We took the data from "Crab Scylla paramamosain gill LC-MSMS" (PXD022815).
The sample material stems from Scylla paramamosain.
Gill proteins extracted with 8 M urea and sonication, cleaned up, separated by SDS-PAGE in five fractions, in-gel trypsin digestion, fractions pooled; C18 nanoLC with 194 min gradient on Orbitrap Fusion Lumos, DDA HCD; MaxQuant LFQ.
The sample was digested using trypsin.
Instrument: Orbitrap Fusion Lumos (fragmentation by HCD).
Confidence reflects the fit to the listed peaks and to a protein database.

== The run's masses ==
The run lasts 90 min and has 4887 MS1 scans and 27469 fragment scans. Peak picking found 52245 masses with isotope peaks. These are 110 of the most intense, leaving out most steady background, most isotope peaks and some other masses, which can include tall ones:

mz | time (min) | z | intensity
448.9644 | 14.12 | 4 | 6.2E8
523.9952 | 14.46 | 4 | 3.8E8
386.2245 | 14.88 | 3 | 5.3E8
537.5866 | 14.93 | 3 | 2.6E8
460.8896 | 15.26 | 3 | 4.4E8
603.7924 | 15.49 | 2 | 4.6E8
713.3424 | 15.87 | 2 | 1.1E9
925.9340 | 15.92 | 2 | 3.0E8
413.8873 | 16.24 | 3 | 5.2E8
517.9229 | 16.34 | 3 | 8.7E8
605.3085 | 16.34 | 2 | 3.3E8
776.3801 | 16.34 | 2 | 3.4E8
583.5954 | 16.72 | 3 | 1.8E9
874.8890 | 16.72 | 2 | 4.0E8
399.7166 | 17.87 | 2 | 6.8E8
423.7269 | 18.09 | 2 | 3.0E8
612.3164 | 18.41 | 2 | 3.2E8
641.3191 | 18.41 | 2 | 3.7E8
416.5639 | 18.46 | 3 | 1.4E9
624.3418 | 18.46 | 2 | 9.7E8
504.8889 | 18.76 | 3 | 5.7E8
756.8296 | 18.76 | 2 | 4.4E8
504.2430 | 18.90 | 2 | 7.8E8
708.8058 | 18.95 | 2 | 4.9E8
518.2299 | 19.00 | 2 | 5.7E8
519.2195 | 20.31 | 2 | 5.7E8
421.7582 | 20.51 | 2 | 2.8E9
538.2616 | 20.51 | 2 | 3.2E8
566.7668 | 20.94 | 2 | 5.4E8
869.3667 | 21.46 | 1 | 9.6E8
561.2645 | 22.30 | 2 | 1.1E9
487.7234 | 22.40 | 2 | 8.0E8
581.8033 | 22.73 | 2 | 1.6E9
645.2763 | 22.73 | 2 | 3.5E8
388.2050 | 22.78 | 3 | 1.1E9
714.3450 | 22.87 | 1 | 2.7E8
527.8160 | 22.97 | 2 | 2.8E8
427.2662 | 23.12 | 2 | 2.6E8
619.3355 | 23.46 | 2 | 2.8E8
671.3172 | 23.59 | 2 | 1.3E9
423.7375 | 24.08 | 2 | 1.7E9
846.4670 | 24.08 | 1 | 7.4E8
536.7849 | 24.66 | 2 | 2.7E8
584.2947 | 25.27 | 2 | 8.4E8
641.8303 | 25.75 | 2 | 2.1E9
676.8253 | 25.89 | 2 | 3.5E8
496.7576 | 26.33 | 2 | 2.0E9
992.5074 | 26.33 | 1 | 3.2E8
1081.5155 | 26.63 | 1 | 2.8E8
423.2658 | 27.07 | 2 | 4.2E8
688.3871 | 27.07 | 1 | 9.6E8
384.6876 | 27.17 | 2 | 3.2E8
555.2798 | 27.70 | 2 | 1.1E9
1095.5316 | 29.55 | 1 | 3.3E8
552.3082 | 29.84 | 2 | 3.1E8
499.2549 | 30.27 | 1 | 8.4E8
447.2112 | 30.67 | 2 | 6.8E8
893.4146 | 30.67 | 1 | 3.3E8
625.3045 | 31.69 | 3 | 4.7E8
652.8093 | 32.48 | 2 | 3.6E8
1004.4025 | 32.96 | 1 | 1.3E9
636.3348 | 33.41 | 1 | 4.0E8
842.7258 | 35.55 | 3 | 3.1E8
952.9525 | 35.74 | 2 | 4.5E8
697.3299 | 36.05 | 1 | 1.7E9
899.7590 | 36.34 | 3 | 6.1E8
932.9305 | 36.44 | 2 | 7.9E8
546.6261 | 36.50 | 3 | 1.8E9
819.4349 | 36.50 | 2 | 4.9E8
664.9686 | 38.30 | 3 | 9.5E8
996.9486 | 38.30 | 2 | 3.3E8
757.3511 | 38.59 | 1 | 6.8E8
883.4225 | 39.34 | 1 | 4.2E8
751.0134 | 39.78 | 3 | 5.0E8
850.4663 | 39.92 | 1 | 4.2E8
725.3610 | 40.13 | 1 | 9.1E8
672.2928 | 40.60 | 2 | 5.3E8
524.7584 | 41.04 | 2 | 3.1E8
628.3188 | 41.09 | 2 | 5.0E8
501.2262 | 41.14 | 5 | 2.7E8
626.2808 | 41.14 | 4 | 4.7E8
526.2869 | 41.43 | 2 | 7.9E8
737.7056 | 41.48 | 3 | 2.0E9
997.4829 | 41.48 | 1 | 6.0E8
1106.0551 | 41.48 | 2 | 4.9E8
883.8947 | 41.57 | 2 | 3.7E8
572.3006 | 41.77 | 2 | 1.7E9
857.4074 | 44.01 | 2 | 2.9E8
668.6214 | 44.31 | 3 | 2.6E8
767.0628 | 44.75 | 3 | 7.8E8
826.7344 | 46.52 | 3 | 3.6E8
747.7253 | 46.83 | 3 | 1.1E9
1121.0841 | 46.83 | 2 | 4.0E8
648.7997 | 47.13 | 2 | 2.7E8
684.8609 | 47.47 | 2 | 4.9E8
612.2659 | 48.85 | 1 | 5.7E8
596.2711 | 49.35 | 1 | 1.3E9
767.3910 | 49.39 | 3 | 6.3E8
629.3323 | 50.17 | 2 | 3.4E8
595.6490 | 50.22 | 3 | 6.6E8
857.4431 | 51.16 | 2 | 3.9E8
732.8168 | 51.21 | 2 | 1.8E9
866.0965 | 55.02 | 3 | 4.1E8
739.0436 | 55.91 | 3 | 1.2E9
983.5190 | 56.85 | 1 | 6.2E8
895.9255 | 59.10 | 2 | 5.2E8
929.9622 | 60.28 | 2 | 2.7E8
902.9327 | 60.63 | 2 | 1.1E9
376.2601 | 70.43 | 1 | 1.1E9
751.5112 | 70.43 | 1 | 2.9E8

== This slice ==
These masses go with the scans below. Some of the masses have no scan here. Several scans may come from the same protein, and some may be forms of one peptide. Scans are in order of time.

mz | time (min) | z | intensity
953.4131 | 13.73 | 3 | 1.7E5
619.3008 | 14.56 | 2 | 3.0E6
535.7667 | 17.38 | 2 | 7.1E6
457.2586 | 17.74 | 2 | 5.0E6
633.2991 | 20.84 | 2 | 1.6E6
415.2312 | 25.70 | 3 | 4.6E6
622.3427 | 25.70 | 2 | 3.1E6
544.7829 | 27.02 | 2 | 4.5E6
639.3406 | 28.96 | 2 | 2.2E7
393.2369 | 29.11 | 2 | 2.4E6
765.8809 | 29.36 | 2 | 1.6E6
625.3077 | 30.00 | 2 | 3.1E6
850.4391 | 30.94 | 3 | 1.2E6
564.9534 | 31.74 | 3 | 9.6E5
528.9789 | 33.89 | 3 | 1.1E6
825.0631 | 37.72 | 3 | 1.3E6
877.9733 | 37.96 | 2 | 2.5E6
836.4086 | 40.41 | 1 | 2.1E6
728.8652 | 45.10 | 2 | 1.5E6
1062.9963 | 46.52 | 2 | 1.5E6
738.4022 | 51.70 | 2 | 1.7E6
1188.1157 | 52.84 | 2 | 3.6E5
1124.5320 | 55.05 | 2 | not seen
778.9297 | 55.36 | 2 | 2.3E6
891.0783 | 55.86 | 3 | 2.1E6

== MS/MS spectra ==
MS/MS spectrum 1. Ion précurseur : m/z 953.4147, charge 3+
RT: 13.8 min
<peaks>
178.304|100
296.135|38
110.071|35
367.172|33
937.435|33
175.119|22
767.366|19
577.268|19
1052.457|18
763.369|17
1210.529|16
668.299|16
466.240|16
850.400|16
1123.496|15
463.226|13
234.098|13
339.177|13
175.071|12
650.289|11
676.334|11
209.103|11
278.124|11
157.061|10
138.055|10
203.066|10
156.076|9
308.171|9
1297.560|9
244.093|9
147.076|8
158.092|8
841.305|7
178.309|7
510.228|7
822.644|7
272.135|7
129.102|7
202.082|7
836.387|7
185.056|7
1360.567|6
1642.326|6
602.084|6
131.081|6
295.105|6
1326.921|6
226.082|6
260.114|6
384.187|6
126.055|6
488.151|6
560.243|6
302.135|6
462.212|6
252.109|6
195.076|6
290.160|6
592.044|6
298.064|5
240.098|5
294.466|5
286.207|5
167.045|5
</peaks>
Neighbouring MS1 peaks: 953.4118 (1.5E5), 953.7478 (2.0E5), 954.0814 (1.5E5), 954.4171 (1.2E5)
Explained peaks: 175.119 -> y1 +R, 463.226 -> y4 +SSN, 577.268 -> y5 +N, 676.334 -> y6 +V, 763.369 -> y7 +S, 850.400 -> y8 +S, 937.435 -> y9 +S, 1052.457 -> y10 +D, 1123.496 -> y11 +A, 1210.529 -> y12 +S, 1297.560 -> y13 +S, 296.135 -> b3 +GTH, 367.172 -> b4 +A, 466.240 -> b5 +V, 668.299 -> b7 +SD, 767.366 -> b8 +V, 384.187 -> b8++, 158.092 -> y1-NH3, 272.135 -> y2-NH3, 560.243 -> y5-NH3, 278.124 -> b3-H2O, 650.289 -> b7-H2O, 836.387 -> b9-H2O, 462.212 -> b10-H2O++, 131.081 -> a2, 339.177 -> a4, 147.076 -> int(SS-CO), 157.061 -> int(SS-H2O), 175.071 -> int(SS), 185.056 -> int(SD-H2O), 202.082 -> int(SN), 203.066 -> int(SD), 209.103 -> int(HA), 302.135 -> int(VSD), 308.171 -> int(HAV), 110.071 -> immonium H
Assignment: GTHAVSDVSSTGSSSSNSSADSSSVNSSNR
Assignment confidence: 0.99

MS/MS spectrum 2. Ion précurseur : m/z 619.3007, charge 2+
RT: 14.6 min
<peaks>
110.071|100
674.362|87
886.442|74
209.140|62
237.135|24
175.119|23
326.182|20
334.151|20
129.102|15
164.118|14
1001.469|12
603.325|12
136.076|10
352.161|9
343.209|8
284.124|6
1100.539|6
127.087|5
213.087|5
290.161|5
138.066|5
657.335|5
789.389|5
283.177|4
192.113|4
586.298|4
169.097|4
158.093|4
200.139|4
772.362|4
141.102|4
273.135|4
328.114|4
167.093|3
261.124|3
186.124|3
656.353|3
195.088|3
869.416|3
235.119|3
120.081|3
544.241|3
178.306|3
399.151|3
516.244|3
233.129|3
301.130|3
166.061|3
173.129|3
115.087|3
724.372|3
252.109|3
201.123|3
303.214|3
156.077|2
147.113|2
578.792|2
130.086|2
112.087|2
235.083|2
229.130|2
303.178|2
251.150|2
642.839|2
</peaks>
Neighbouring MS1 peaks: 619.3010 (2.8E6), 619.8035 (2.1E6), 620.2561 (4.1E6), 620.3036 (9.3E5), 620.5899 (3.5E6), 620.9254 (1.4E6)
Explained peaks: 175.119 -> y1 +R, 343.209 -> y3 +PA, 603.325 -> y5 +PY, 674.362 -> y6 +A, 789.389 -> y7 +D, 886.442 -> y8 +P, 1001.469 -> y9 +D, 1100.539 -> y10 +V, 237.135 -> b2 +HV, 352.161 -> b3 +D, 158.093 -> y1-NH3, 229.130 -> y2-NH3, 326.182 -> y3-NH3, 586.298 -> y5-NH3, 657.335 -> y6-NH3, 772.362 -> y7-NH3, 869.416 -> y8-NH3, 334.151 -> b3-H2O, 209.140 -> a2, 141.102 -> int(AP-CO), 169.097 -> int(AP), 213.087 -> int(DP), 233.129 -> int(PY-CO), 261.124 -> int(PY), 284.124 -> int(PDA), 328.114 -> int(DPD), 399.151 -> int(DPDA), 544.241 -> int(PDAPY), 110.071 -> immonium H, 112.087 -> immonium R-NH3, 136.076 -> immonium Y
Assignment: HVDPDAPYPAR
Assignment confidence: 0.99

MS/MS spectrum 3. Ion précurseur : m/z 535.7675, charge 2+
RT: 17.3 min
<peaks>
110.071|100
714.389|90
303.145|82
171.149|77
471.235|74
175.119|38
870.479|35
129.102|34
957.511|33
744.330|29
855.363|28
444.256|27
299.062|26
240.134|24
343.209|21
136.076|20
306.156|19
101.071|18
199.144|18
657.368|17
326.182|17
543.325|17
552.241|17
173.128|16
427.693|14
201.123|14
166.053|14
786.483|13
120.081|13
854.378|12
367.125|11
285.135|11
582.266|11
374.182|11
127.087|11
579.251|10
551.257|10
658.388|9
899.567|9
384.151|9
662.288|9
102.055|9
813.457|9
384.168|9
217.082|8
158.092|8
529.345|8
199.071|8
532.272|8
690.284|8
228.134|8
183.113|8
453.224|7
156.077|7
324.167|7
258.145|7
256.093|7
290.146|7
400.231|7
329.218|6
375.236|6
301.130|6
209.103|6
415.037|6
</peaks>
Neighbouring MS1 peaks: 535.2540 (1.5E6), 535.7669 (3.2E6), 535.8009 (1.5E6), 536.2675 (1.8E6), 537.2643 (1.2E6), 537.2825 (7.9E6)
Explained peaks: 303.145 -> y2 +HF, 374.182 -> y3 +A, 471.235 -> y4 +P, 744.330 -> y7 +GSE, 199.144 -> b2 +VV, 453.224 -> b9++, 285.135 -> y2-H2O, 582.266 -> y5-H2O, 854.378 -> y8-H2O, 855.363 -> y8-NH3, 427.693 -> y8-H2O++, 171.149 -> a2, 306.156 -> int(PAH), 101.071 -> immonium Q, 102.055 -> immonium E, 110.071 -> immonium H, 120.081 -> immonium F
Assignment: VVQGSEPAHF
Assignment confidence: 0.99

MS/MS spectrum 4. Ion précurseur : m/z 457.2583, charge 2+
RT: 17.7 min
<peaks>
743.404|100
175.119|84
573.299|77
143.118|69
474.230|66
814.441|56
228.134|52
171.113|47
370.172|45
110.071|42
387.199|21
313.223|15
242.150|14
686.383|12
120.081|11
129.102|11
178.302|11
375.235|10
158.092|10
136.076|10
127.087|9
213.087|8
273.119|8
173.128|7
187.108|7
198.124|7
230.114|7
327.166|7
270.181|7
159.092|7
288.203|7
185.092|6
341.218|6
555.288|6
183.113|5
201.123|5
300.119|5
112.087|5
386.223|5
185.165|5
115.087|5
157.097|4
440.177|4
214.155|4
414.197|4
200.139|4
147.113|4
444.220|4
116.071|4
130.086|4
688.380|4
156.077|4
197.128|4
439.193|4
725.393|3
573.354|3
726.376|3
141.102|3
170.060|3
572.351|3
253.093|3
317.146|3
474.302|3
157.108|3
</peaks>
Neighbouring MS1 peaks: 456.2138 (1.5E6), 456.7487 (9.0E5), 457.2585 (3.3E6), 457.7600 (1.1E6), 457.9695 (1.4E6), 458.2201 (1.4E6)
Explained peaks: 175.119 -> y1 +R, 387.199 -> y3 +PD, 474.230 -> y4 +S, 573.299 -> y5 +V, 686.383 -> y6 +L, 743.404 -> y7 +G, 814.441 -> y8 +A, 171.113 -> b2 +VA, 228.134 -> b3 +G, 341.218 -> b4 +L, 157.108 -> y1-H2O, 158.092 -> y1-NH3, 273.119 -> y2-NH3, 370.172 -> y3-NH3, 555.288 -> y5-H2O, 725.393 -> y7-H2O, 726.376 -> y7-NH3, 143.118 -> a2, 200.139 -> a3, 313.223 -> a4, 157.097 -> int(SP-CO), 185.092 -> int(SP), 187.108 -> int(VS), 213.087 -> int(PD), 242.150 -> int(AGL), 270.181 -> int(GLV), 300.119 -> int(SPD), 112.087 -> immonium R-NH3
Assignment: VAGLVSPDR
Assignment confidence: 0.99

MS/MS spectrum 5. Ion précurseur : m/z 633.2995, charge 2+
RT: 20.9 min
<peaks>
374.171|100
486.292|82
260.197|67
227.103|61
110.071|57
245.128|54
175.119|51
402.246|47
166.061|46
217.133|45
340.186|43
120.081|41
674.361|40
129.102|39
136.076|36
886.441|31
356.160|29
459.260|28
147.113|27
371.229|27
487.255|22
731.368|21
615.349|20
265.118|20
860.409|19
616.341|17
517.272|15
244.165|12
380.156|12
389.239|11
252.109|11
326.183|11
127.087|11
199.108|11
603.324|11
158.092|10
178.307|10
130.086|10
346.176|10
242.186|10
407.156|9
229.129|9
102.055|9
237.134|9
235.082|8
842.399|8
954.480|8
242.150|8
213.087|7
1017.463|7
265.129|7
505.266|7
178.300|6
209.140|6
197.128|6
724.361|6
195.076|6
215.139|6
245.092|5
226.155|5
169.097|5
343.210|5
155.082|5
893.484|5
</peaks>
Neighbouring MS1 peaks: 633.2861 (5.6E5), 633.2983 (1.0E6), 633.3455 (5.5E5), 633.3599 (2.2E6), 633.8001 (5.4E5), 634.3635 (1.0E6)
Compared with scan 2, the neutral mass is about 28.00 Da heavier. Recurring here: scan 2's y1, y3, y5, y6 and y8. Moved by the same mass: scan 2's b2 to 265.129, b3 to 380.156.
Explained peaks: 175.119 -> y1 +R, 343.210 -> y3 +PA, 603.324 -> y5 +PY, 674.361 -> y6 +A, 886.441 -> y8 +PD, 166.061 -> b1 +[+27.9949]-H, 265.129 -> b2 +V, 380.156 -> b3 +D, 158.092 -> y1-NH3, 229.129 -> y2-NH3, 326.183 -> y3-NH3, 237.134 -> a2, 110.071 -> immonium H, 136.076 -> immonium Y
Assignment: [+27.9949]-HVDPDAPYPAR
Assignment confidence: 0.90

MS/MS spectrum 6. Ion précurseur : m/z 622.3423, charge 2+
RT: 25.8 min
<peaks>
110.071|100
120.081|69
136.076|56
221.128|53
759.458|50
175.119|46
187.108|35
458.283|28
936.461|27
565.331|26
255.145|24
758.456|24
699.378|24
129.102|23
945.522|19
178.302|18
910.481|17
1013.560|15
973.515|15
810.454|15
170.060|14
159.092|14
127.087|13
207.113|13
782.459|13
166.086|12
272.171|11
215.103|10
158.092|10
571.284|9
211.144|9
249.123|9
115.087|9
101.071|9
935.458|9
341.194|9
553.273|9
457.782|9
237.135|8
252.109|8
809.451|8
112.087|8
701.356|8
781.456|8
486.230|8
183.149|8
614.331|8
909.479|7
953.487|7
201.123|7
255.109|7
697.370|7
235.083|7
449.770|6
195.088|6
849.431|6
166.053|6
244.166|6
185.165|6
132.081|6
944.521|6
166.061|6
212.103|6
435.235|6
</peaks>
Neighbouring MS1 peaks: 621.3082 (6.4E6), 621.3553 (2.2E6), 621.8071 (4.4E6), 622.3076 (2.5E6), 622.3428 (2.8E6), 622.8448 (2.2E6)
Explained peaks: 175.119 -> y1 +R, 272.171 -> y2 +P, 435.235 -> y3 +Y, 758.456 -> y6 +PLL, 457.782 -> y7++ +R, 215.103 -> b2 +DV, 486.230 -> b4 +DR, 809.451 -> b7 +PLL, 158.092 -> y1-NH3, 255.145 -> y2-NH3, 187.108 -> a2, 781.456 -> a7, 112.087 -> immonium R-NH3, 136.076 -> immonium Y
Assignment: DVDRPLLYPR
Assignment confidence: 0.99

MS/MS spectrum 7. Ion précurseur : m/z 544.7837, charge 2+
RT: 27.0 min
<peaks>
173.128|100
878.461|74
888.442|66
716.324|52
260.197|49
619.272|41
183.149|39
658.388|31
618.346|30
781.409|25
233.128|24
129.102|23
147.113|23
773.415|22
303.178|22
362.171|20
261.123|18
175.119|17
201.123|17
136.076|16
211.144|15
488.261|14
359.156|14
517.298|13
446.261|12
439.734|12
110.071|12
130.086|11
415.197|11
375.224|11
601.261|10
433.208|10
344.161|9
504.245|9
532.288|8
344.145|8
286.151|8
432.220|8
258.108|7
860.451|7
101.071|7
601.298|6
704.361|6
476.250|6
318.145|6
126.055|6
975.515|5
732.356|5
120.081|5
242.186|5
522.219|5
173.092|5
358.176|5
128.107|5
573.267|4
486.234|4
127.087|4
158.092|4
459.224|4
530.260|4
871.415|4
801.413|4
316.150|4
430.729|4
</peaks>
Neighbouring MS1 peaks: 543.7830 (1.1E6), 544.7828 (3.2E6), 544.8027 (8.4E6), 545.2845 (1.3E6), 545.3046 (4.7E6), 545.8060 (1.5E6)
Explained peaks: 175.119 -> y1 +R, 303.178 -> y2 +Q, 432.220 -> y3 +E, 658.388 -> y5 +IL, 773.415 -> y6 +D, 888.442 -> y7 +D, 201.123 -> b2 +TV, 316.150 -> b3 +D, 158.092 -> y1-NH3, 286.151 -> y2-NH3, 415.197 -> y3-NH3, 871.415 -> y7-NH3, 173.128 -> a2, 344.145 -> int(DDI), 101.071 -> immonium Q
Assignment: TVDDILEQR
Assignment confidence: 0.99

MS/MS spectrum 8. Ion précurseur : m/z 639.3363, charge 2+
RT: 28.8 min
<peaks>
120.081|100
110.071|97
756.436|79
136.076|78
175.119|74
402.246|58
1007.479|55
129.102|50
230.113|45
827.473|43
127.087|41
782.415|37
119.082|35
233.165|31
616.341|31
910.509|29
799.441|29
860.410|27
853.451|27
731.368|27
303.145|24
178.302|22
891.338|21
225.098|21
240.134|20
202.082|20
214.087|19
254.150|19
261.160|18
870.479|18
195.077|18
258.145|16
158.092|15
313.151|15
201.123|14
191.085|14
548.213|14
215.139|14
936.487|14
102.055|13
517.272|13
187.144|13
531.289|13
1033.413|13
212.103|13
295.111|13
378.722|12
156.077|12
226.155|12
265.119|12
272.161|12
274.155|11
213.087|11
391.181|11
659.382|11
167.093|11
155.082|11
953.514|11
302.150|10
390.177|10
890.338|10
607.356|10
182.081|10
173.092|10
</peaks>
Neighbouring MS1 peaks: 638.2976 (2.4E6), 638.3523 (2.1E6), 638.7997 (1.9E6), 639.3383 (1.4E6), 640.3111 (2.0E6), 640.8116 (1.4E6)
Explained peaks: none made
Assignment: unknown

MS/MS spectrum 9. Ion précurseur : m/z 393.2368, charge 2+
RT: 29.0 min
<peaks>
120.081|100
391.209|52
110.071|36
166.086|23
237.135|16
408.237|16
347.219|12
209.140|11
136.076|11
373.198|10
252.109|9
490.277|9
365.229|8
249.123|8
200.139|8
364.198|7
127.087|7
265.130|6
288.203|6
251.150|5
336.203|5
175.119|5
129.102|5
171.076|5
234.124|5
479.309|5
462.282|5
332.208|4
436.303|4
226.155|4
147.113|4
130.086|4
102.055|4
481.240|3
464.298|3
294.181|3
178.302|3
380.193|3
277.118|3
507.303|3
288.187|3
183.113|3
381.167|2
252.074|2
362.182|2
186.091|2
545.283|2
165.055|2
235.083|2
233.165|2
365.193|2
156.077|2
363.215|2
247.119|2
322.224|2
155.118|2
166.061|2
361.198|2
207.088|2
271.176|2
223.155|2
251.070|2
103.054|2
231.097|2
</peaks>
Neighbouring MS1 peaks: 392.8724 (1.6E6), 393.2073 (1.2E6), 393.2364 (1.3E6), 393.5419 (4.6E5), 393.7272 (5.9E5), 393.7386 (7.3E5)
Explained peaks: none made
Assignment: no reliable match

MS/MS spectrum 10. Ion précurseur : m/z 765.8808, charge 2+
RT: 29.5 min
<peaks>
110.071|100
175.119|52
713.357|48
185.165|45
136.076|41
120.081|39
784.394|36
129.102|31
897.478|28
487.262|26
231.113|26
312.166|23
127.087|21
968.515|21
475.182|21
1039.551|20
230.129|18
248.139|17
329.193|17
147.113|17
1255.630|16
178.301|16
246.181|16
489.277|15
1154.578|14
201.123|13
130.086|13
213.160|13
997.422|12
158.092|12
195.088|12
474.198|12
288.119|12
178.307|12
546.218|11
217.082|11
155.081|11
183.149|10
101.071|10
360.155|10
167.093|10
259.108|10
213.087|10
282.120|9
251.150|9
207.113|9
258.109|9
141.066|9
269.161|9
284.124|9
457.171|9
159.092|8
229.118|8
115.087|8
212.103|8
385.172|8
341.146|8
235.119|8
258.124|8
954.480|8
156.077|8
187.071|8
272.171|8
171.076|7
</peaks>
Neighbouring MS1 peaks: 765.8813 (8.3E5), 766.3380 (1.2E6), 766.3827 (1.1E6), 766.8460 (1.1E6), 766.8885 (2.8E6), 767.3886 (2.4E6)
Explained peaks: 175.119 -> y1 +R, 329.193 -> y3 +PG, 487.262 -> y5 +GT, 713.357 -> y7 +PE, 784.394 -> y8 +A, 897.478 -> y9 +L, 968.515 -> y10 +A, 1039.551 -> y11 +A, 1154.578 -> y12 +D, 1255.630 -> y13 +T, 158.092 -> y1-NH3, 312.166 -> y3-NH3, 258.124 -> b2-H2O, 259.108 -> b2-NH3, 360.155 -> b3-NH3, 474.198 -> b4-H2O, 475.182 -> b4-NH3, 546.218 -> b5-NH3, 101.071 -> a1, 248.139 -> a2, 127.087 -> int(PG-CO), 155.081 -> int(PG), 187.071 -> int(DA), 217.082 -> int(TD), 258.109 -> int(DAA), 284.124 -> int(PEG), 288.119 -> int(TDA), 385.172 -> int(PEGT), 120.081 -> immonium F
Assignment: QFTDAALAPEGTPGR
Assignment confidence: 0.99

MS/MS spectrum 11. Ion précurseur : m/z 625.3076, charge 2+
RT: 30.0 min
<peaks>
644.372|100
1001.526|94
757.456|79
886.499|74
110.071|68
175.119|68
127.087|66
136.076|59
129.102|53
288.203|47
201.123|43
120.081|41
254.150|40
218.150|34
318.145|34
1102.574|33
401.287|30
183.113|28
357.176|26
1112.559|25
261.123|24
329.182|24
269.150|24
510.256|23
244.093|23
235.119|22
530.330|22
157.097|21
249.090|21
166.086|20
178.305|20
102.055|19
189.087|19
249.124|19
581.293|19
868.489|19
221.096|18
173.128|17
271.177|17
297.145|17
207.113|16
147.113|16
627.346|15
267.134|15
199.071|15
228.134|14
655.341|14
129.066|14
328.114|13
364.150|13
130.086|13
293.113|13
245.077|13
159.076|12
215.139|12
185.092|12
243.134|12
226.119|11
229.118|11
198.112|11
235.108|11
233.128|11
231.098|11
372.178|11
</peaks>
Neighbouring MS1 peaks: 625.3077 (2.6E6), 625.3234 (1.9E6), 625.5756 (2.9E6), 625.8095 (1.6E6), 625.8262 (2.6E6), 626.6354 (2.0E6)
Explained peaks: 175.119 -> y1 +R, 288.203 -> y2 +I, 401.287 -> y3 +I, 530.330 -> y4 +E, 644.372 -> y5 +N, 757.456 -> y6 +I, 886.499 -> y7 +E, 1001.526 -> y8 +D, 1102.574 -> y9 +T, 249.090 -> b2 +M[+15.9949]T, 271.177 -> y2-NH3, 627.346 -> y5-NH3, 868.489 -> y7-H2O, 185.092 -> b2-CH4SO, 221.096 -> a2, 357.176 -> int(EIN), 102.055 -> immonium E
Assignment: M[+15.9949]TDEINEIIR
Assignment confidence: 0.99

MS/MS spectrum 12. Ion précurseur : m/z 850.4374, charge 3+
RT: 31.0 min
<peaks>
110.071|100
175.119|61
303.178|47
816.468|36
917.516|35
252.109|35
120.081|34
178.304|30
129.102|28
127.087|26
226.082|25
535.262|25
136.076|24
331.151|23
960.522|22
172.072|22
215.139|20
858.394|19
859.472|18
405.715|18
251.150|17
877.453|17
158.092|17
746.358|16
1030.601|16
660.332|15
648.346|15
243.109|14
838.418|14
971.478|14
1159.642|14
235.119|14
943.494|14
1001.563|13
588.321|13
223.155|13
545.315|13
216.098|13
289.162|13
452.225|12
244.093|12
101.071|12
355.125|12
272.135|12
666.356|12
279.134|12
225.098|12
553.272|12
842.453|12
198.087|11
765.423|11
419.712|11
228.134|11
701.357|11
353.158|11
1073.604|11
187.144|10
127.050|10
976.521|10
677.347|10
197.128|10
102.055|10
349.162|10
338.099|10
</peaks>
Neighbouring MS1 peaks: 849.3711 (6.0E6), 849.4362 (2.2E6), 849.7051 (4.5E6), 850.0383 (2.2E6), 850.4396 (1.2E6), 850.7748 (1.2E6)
Explained peaks: none made
Assignment: no peptide assigned

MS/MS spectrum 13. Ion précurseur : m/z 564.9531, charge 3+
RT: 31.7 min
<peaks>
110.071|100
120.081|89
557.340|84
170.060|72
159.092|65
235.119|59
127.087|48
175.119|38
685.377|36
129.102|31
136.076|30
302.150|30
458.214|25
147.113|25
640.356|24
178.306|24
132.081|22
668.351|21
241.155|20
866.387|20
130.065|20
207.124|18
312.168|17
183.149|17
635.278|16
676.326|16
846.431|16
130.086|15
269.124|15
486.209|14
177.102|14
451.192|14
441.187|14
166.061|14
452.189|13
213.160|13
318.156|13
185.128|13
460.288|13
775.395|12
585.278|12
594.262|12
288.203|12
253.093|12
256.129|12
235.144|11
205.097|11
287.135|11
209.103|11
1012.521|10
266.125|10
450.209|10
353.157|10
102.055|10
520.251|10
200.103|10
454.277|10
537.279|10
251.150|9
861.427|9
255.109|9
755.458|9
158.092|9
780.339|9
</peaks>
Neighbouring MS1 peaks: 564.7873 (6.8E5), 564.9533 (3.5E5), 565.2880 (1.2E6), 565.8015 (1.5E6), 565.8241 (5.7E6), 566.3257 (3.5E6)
Explained peaks: 175.119 -> y1 +R, 288.203 -> y2 +L, 460.288 -> y4 +TA, 557.340 -> y5 +P, 200.103 -> b2 +AQ, 594.262 -> b6, 780.339 -> b7 +W, 158.092 -> y1-NH3, 110.071 -> immonium H, 159.092 -> immonium W
Assignment: AQAAHDWLQDPTALR
Assignment confidence: 0.99

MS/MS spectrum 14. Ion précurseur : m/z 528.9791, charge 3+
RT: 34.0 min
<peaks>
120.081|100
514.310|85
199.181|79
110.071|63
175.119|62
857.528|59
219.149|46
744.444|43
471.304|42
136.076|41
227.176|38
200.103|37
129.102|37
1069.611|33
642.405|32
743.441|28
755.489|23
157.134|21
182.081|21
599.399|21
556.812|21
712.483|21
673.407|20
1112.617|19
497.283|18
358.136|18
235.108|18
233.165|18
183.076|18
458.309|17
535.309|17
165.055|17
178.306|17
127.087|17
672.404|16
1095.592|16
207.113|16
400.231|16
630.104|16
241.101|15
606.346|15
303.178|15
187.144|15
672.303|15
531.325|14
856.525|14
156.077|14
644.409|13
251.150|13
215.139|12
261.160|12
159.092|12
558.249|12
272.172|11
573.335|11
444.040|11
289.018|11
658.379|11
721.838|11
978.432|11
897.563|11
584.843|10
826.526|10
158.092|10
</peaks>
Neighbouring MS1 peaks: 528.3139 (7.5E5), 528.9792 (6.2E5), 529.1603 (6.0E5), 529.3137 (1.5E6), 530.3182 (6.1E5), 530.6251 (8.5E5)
Explained peaks: 175.119 -> y1 +R, 514.310 -> y4 +PAK[+43.0058], 642.405 -> y5 +K, 755.489 -> y6 +L, 826.526 -> y7 +A, 1112.617 -> y10 +GDN, 556.812 -> y10++, 606.346 -> y11++ +V, 227.176 -> b2 +IL, 584.843 -> b11++, 158.092 -> y1-NH3, 400.231 -> y3-NH3, 497.283 -> y4-NH3, 1095.592 -> y10-NH3, 199.181 -> a2, 358.136 -> int(GDNA), 120.081 -> immonium F
Assignment: ILFVGDNALKPAK[+43.0058]R
Assignment confidence: 0.80
Runners-up: ILFVGDNALK[+43.0058]PAKR 0.05
Same sequence; the site is what is uncertain.

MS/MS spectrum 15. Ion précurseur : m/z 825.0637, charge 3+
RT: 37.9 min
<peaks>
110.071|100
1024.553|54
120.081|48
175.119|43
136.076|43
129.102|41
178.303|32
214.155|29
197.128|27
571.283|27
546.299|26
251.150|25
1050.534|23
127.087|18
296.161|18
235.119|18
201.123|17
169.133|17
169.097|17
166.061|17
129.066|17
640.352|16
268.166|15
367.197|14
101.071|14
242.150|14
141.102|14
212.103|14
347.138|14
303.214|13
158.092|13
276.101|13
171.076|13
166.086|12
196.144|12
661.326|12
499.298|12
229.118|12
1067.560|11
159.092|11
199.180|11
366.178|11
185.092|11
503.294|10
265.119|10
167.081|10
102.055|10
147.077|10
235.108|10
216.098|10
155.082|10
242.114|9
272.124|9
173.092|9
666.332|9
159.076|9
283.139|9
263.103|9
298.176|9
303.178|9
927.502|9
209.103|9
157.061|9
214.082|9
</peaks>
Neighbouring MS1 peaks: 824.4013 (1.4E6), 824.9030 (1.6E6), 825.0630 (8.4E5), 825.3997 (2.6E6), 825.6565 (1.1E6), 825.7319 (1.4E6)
Explained peaks: none made
Assignment: unknown

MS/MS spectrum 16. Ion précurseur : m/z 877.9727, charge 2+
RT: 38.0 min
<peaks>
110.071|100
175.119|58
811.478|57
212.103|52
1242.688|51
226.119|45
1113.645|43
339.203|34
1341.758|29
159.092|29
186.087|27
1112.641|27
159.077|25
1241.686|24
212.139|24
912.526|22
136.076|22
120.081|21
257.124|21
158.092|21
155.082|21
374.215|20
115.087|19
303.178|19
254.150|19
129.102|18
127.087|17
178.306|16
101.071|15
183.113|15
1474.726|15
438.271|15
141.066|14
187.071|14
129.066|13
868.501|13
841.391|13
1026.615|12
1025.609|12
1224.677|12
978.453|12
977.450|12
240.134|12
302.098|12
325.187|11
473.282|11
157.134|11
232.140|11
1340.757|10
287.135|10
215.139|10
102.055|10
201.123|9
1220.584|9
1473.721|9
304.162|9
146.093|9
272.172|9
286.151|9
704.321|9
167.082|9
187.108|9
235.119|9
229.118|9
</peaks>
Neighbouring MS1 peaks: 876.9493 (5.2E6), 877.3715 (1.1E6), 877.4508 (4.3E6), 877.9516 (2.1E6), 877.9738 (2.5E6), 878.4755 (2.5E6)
Explained peaks: 175.119 -> y1 +R, 232.140 -> y2 +G, 303.178 -> y3 +A, 374.215 -> y4 +A, 473.282 -> y5 +V, 811.478 -> y8 +PQL, 912.526 -> y9 +T, 1025.609 -> y10 +L, 1112.641 -> y11 +S, 1241.686 -> y12 +E, 1340.757 -> y13 +V, 159.077 -> b2 +AS, 287.135 -> b4 +AG, 158.092 -> y1-NH3, 286.151 -> y3-NH3, 141.066 -> b2-H2O, 212.103 -> b3-H2O, 257.124 -> int(AGQ), 339.203 -> int(PQL), 438.271 -> int(PQLV), 101.071 -> immonium Q, 102.055 -> immonium E, 1026.615 -> y10 isotope
Assignment: ASAGQVESLTPQLVAAGR
Assignment confidence: 0.99

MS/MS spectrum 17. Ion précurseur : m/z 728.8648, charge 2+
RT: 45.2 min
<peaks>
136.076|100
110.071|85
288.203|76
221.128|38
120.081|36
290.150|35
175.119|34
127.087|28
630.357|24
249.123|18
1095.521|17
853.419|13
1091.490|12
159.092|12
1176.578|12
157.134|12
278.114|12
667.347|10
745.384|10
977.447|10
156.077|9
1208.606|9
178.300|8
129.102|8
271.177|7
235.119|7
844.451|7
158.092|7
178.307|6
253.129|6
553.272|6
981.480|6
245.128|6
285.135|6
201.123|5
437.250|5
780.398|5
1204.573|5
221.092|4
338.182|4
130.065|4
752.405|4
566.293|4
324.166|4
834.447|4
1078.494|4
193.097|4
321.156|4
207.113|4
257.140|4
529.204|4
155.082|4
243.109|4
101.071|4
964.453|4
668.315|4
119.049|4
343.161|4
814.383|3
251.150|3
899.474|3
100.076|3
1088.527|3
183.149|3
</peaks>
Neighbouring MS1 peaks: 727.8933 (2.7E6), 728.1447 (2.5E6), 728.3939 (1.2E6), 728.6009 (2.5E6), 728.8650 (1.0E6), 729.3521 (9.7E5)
Explained peaks: 175.119 -> y1 +R, 338.182 -> y2 +Y, 437.250 -> y3 +V, 566.293 -> y4 +E, 667.347 -> y5 +T, 853.419 -> y6 +W, 981.480 -> y7 +Q, 1095.521 -> y8 +N, 1208.606 -> y9 +I, 249.123 -> b2 +TF, 158.092 -> y1-NH3, 321.156 -> y2-NH3, 964.453 -> y7-NH3, 1078.494 -> y8-NH3, 221.128 -> a2, 243.109 -> int(NQ), 101.071 -> immonium Q, 120.081 -> immonium F, 136.076 -> immonium Y, 159.092 -> immonium W
Assignment: TFINQWTEVYR
Assignment confidence: 0.99

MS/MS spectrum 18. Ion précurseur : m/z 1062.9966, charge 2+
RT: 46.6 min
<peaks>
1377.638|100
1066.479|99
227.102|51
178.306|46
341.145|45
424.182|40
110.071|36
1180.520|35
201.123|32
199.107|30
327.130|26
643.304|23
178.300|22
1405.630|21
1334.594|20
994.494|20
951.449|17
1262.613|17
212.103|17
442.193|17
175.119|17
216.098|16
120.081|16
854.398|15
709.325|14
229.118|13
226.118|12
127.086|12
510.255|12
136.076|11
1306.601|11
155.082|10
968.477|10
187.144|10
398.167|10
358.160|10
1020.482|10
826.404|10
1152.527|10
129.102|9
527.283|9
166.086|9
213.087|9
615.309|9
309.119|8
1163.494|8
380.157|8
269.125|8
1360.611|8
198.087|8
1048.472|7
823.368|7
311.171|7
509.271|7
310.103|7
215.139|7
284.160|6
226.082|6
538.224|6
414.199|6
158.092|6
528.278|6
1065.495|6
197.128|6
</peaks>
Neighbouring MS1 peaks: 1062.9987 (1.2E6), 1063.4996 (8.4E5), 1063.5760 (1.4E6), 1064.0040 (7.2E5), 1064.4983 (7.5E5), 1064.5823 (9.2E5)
Explained peaks: 166.086 -> y1 +F, 229.118 -> b2 +DL, 358.160 -> b3 +E, 643.304 -> b5 +ER, 854.398 -> b7 +PN, 951.449 -> b8 +P, 1066.479 -> b9 +D, 1180.520 -> b10 +N, 1334.594 -> b12 +PG, 1405.630 -> b13 +A, 1048.472 -> b9-H2O, 1163.494 -> b10-NH3, 201.123 -> a2, 615.309 -> a5, 826.404 -> a7, 1152.527 -> a10, 1306.601 -> a12, 1377.638 -> a13, 226.118 -> int(PGA), 269.125 -> int(NPG), 327.130 -> int(NPD), 341.145 -> int(PEN), 424.182 -> int(PNPD), 442.193 -> int(PENT), 528.278 -> int(LEER), 538.224 -> int(PNPDN), 120.081 -> immonium F
Assignment: DLEERPNPDNPGAPENTLF
Assignment confidence: 0.99

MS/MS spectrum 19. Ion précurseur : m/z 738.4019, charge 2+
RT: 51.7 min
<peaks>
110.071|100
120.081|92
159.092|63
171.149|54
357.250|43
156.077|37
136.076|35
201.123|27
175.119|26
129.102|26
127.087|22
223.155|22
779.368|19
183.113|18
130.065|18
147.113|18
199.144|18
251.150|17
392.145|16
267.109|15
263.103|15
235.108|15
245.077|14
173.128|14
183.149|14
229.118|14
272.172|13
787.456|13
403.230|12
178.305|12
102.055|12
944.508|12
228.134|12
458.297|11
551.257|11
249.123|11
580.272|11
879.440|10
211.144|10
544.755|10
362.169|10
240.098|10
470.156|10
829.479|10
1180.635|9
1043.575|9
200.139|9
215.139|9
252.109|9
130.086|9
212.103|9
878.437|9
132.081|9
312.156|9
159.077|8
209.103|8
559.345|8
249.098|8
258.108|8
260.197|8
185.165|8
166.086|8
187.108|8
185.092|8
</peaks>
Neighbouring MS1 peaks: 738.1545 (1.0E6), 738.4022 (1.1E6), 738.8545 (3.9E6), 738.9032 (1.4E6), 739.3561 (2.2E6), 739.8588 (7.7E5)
Explained peaks: 147.113 -> y1 +K, 260.197 -> y2 +L, 357.250 -> y3 +P, 458.297 -> y4 +T, 559.345 -> y5 +T, 787.456 -> y7 +DI, 199.144 -> b2 +VV, 129.102 -> y1-H2O, 130.086 -> y1-NH3, 171.149 -> a2, 362.169 -> int(DFV), 392.145 -> int(EDF), 102.055 -> immonium E, 120.081 -> immonium F
Assignment: VVEDFVDITTPLK
Assignment confidence: 0.99

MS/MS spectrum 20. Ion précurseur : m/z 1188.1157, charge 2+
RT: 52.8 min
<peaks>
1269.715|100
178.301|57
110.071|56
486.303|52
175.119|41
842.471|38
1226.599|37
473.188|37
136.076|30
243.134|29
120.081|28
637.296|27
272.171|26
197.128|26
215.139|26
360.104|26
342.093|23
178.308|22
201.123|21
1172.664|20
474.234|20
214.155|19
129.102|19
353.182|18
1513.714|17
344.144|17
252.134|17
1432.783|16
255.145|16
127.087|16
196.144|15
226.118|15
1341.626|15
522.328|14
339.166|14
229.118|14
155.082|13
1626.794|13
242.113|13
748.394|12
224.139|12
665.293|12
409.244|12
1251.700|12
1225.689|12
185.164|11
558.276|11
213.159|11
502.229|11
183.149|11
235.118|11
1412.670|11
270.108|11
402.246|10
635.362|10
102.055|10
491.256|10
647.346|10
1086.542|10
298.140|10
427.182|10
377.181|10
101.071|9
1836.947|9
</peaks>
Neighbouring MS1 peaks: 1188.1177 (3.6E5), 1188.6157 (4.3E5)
Explained peaks: 175.119 -> y1 +R, 491.256 -> y5, 647.346 -> y7 +GV, 748.394 -> y8 +T, 1172.664 -> y12, 1269.715 -> y13 +P, 635.362 -> y13++, 1432.783 -> y14 +Y, 1836.947 -> y18, 474.234 -> y5-NH3, 1251.700 -> y13-H2O, 224.139 -> b2-H2O, 353.182 -> b3-H2O, 101.071 -> a1, 214.155 -> a2, 242.113 -> int(PGS), 252.134 -> int(PPG), 298.140 -> int(EAP), 339.166 -> int(PPGS), 409.244 -> int(PPTL), 502.229 -> int(PPGSY), 522.328 -> int(PPTLI), 665.293 -> int(PPGSYY), 102.055 -> immonium E, 136.076 -> immonium Y
Assignment: QIEAPPGSYYPPTLITGVGTASR
Assignment confidence: 0.90

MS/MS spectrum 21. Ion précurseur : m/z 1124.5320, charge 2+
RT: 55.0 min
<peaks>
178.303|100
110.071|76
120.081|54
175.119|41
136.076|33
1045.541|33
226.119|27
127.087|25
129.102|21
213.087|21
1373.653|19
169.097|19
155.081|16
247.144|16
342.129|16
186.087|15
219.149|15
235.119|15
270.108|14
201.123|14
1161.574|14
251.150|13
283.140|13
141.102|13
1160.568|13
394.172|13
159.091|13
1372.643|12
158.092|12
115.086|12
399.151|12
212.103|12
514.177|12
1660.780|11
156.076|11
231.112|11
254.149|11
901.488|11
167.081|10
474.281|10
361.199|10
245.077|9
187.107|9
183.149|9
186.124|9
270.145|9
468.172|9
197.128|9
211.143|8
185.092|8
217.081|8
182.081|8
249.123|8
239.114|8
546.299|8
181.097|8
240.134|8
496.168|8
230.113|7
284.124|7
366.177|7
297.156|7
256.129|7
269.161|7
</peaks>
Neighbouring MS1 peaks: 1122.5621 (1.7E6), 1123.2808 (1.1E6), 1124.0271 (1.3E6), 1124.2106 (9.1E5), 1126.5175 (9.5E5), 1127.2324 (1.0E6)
Explained peaks: 175.119 -> y1 +R, 361.199 -> y2 +W, 474.281 -> y3 +I, 901.488 -> y7, 1045.541 -> y9 +GS, 1160.568 -> y10 +D, 1372.643 -> y12 +PD, 186.087 -> b2 +NA, 394.172 -> b5-NH3, 158.092 -> a2, 226.119 -> int(AGP), 297.156 -> int(AGPA), 120.081 -> immonium F, 159.091 -> immonium W, 1161.574 -> y10 isotope, 1373.653 -> y12 isotope
Assignment: NAGPAIGFM[+15.9949]PDDGSGQIEIWR picked at isotope +1
Assignment confidence: 0.90

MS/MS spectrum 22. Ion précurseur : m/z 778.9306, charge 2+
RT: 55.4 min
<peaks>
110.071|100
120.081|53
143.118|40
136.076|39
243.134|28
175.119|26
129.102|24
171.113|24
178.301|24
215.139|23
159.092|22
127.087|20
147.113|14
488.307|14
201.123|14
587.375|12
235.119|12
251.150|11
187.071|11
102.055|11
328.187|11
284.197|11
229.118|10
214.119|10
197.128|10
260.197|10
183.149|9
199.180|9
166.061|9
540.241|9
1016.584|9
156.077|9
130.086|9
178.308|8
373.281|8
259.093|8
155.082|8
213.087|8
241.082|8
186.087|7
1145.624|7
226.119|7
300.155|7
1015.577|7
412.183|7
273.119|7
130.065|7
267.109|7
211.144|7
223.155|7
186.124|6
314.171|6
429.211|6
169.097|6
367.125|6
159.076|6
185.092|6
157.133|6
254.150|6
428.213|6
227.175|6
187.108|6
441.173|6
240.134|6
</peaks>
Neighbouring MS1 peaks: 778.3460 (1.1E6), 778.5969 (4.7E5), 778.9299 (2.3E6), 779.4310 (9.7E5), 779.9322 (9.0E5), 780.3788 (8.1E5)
Explained peaks: 147.113 -> y1 +K, 260.197 -> y2 +I, 373.281 -> y3 +L, 488.307 -> y4 +D, 587.375 -> y5 +V, 1015.577 -> y10, 171.113 -> b2 +GL, 284.197 -> b3 +L, 129.102 -> y1-H2O, 130.086 -> y1-NH3, 143.118 -> a2, 102.055 -> immonium E, 1016.584 -> y10 isotope
Assignment: GLLEEGSANVVDLIK
Assignment confidence: 0.99

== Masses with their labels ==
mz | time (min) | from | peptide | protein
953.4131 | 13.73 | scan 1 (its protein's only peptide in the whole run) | GTHAVSDVSSTGSSSSNSSADSSSVNSSNR | RanBD1 domain-containing protein (A0AAW0UT05) (rests on one peptide)
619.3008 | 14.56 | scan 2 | HVDPDAPYPAR | Gelsolin-like domain-containing protein (A0AAW0SQM4)
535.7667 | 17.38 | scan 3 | VVQGSEPAHF | Gelsolin-like domain-containing protein (A0AAW0SQM4)
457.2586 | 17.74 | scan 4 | VAGLVSPDR | Gelsolin-like domain-containing protein (A0AAW0SQM4)
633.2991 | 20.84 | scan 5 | [+27.9949]-HVDPDAPYPAR | Gelsolin-like domain-containing protein (A0AAW0SQM4)
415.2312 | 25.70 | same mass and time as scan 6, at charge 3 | DVDRPLLYPR | Gelsolin-like domain-containing protein (A0AAW0SQM4)
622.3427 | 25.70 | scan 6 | DVDRPLLYPR | Gelsolin-like domain-containing protein (A0AAW0SQM4)
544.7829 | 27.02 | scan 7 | TVDDILEQR | EGF-like domain-containing protein (A0AAW0UXX4)
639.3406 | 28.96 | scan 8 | unlabelled | -
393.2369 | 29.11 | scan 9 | unlabelled | -
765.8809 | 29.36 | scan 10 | QFTDAALAPEGTPGR | Vinculin (A0AAW0TDW0)
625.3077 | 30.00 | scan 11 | M[+15.9949]TDEINEIIR | Vinculin (A0AAW0TDW0)
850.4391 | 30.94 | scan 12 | unlabelled | -
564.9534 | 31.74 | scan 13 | AQAAHDWLQDPTALR | Vinculin (A0AAW0TDW0)
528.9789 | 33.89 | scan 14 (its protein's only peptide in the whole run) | ILFVGDNALKPAK[+43.0058]R (site uncertain) | Uncharacterized protein (A0AAW0TD18) (rests on one peptide)
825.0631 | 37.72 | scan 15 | unlabelled | -
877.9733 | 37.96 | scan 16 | ASAGQVESLTPQLVAAGR | Vinculin (A0AAW0TDW0)
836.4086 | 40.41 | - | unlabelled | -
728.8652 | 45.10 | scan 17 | TFINQWTEVYR | EF-hand domain-containing protein (A0AAW0TUB6)
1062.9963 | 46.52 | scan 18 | DLEERPNPDNPGAPENTLF | Tyrosinase copper-binding domain-containing protein (A0AAW0TNJ4)
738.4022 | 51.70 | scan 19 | VVEDFVDITTPLK | Vinculin (A0AAW0TDW0)
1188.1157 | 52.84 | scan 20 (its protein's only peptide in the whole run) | QIEAPPGSYYPPTLITGVGTASR | Aldehyde dehydrogenase domain-containing protein (A0AAW0UPN6) (rests on one peptide)
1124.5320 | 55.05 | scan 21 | NAGPAIGFM[+15.9949]PDDGSGQIEIWR picked at isotope +1 | Gelsolin-like domain-containing protein (A0AAW0SQM4)
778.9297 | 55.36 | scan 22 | GLLEEGSANVVDLIK | Integrin beta (A0AAW0UMA3)
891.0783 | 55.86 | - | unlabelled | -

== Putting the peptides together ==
- Scans 2, 3, 4, 5, 6 and 21: 5 peptides of Gelsolin-like domain-containing protein (O3P69_013724, A0AAW0SQM4). These scans cover residues 123-133, 394-414, 489-498, 589-597 and 626-635 of its 790 residues.
- Scans 10, 11, 13, 16 and 19: 5 peptides of Vinculin (O3P69_016354, A0AAW0TDW0). These scans cover residues 236-245, 276-290, 487-514 and 556-573 of its 1075 residues.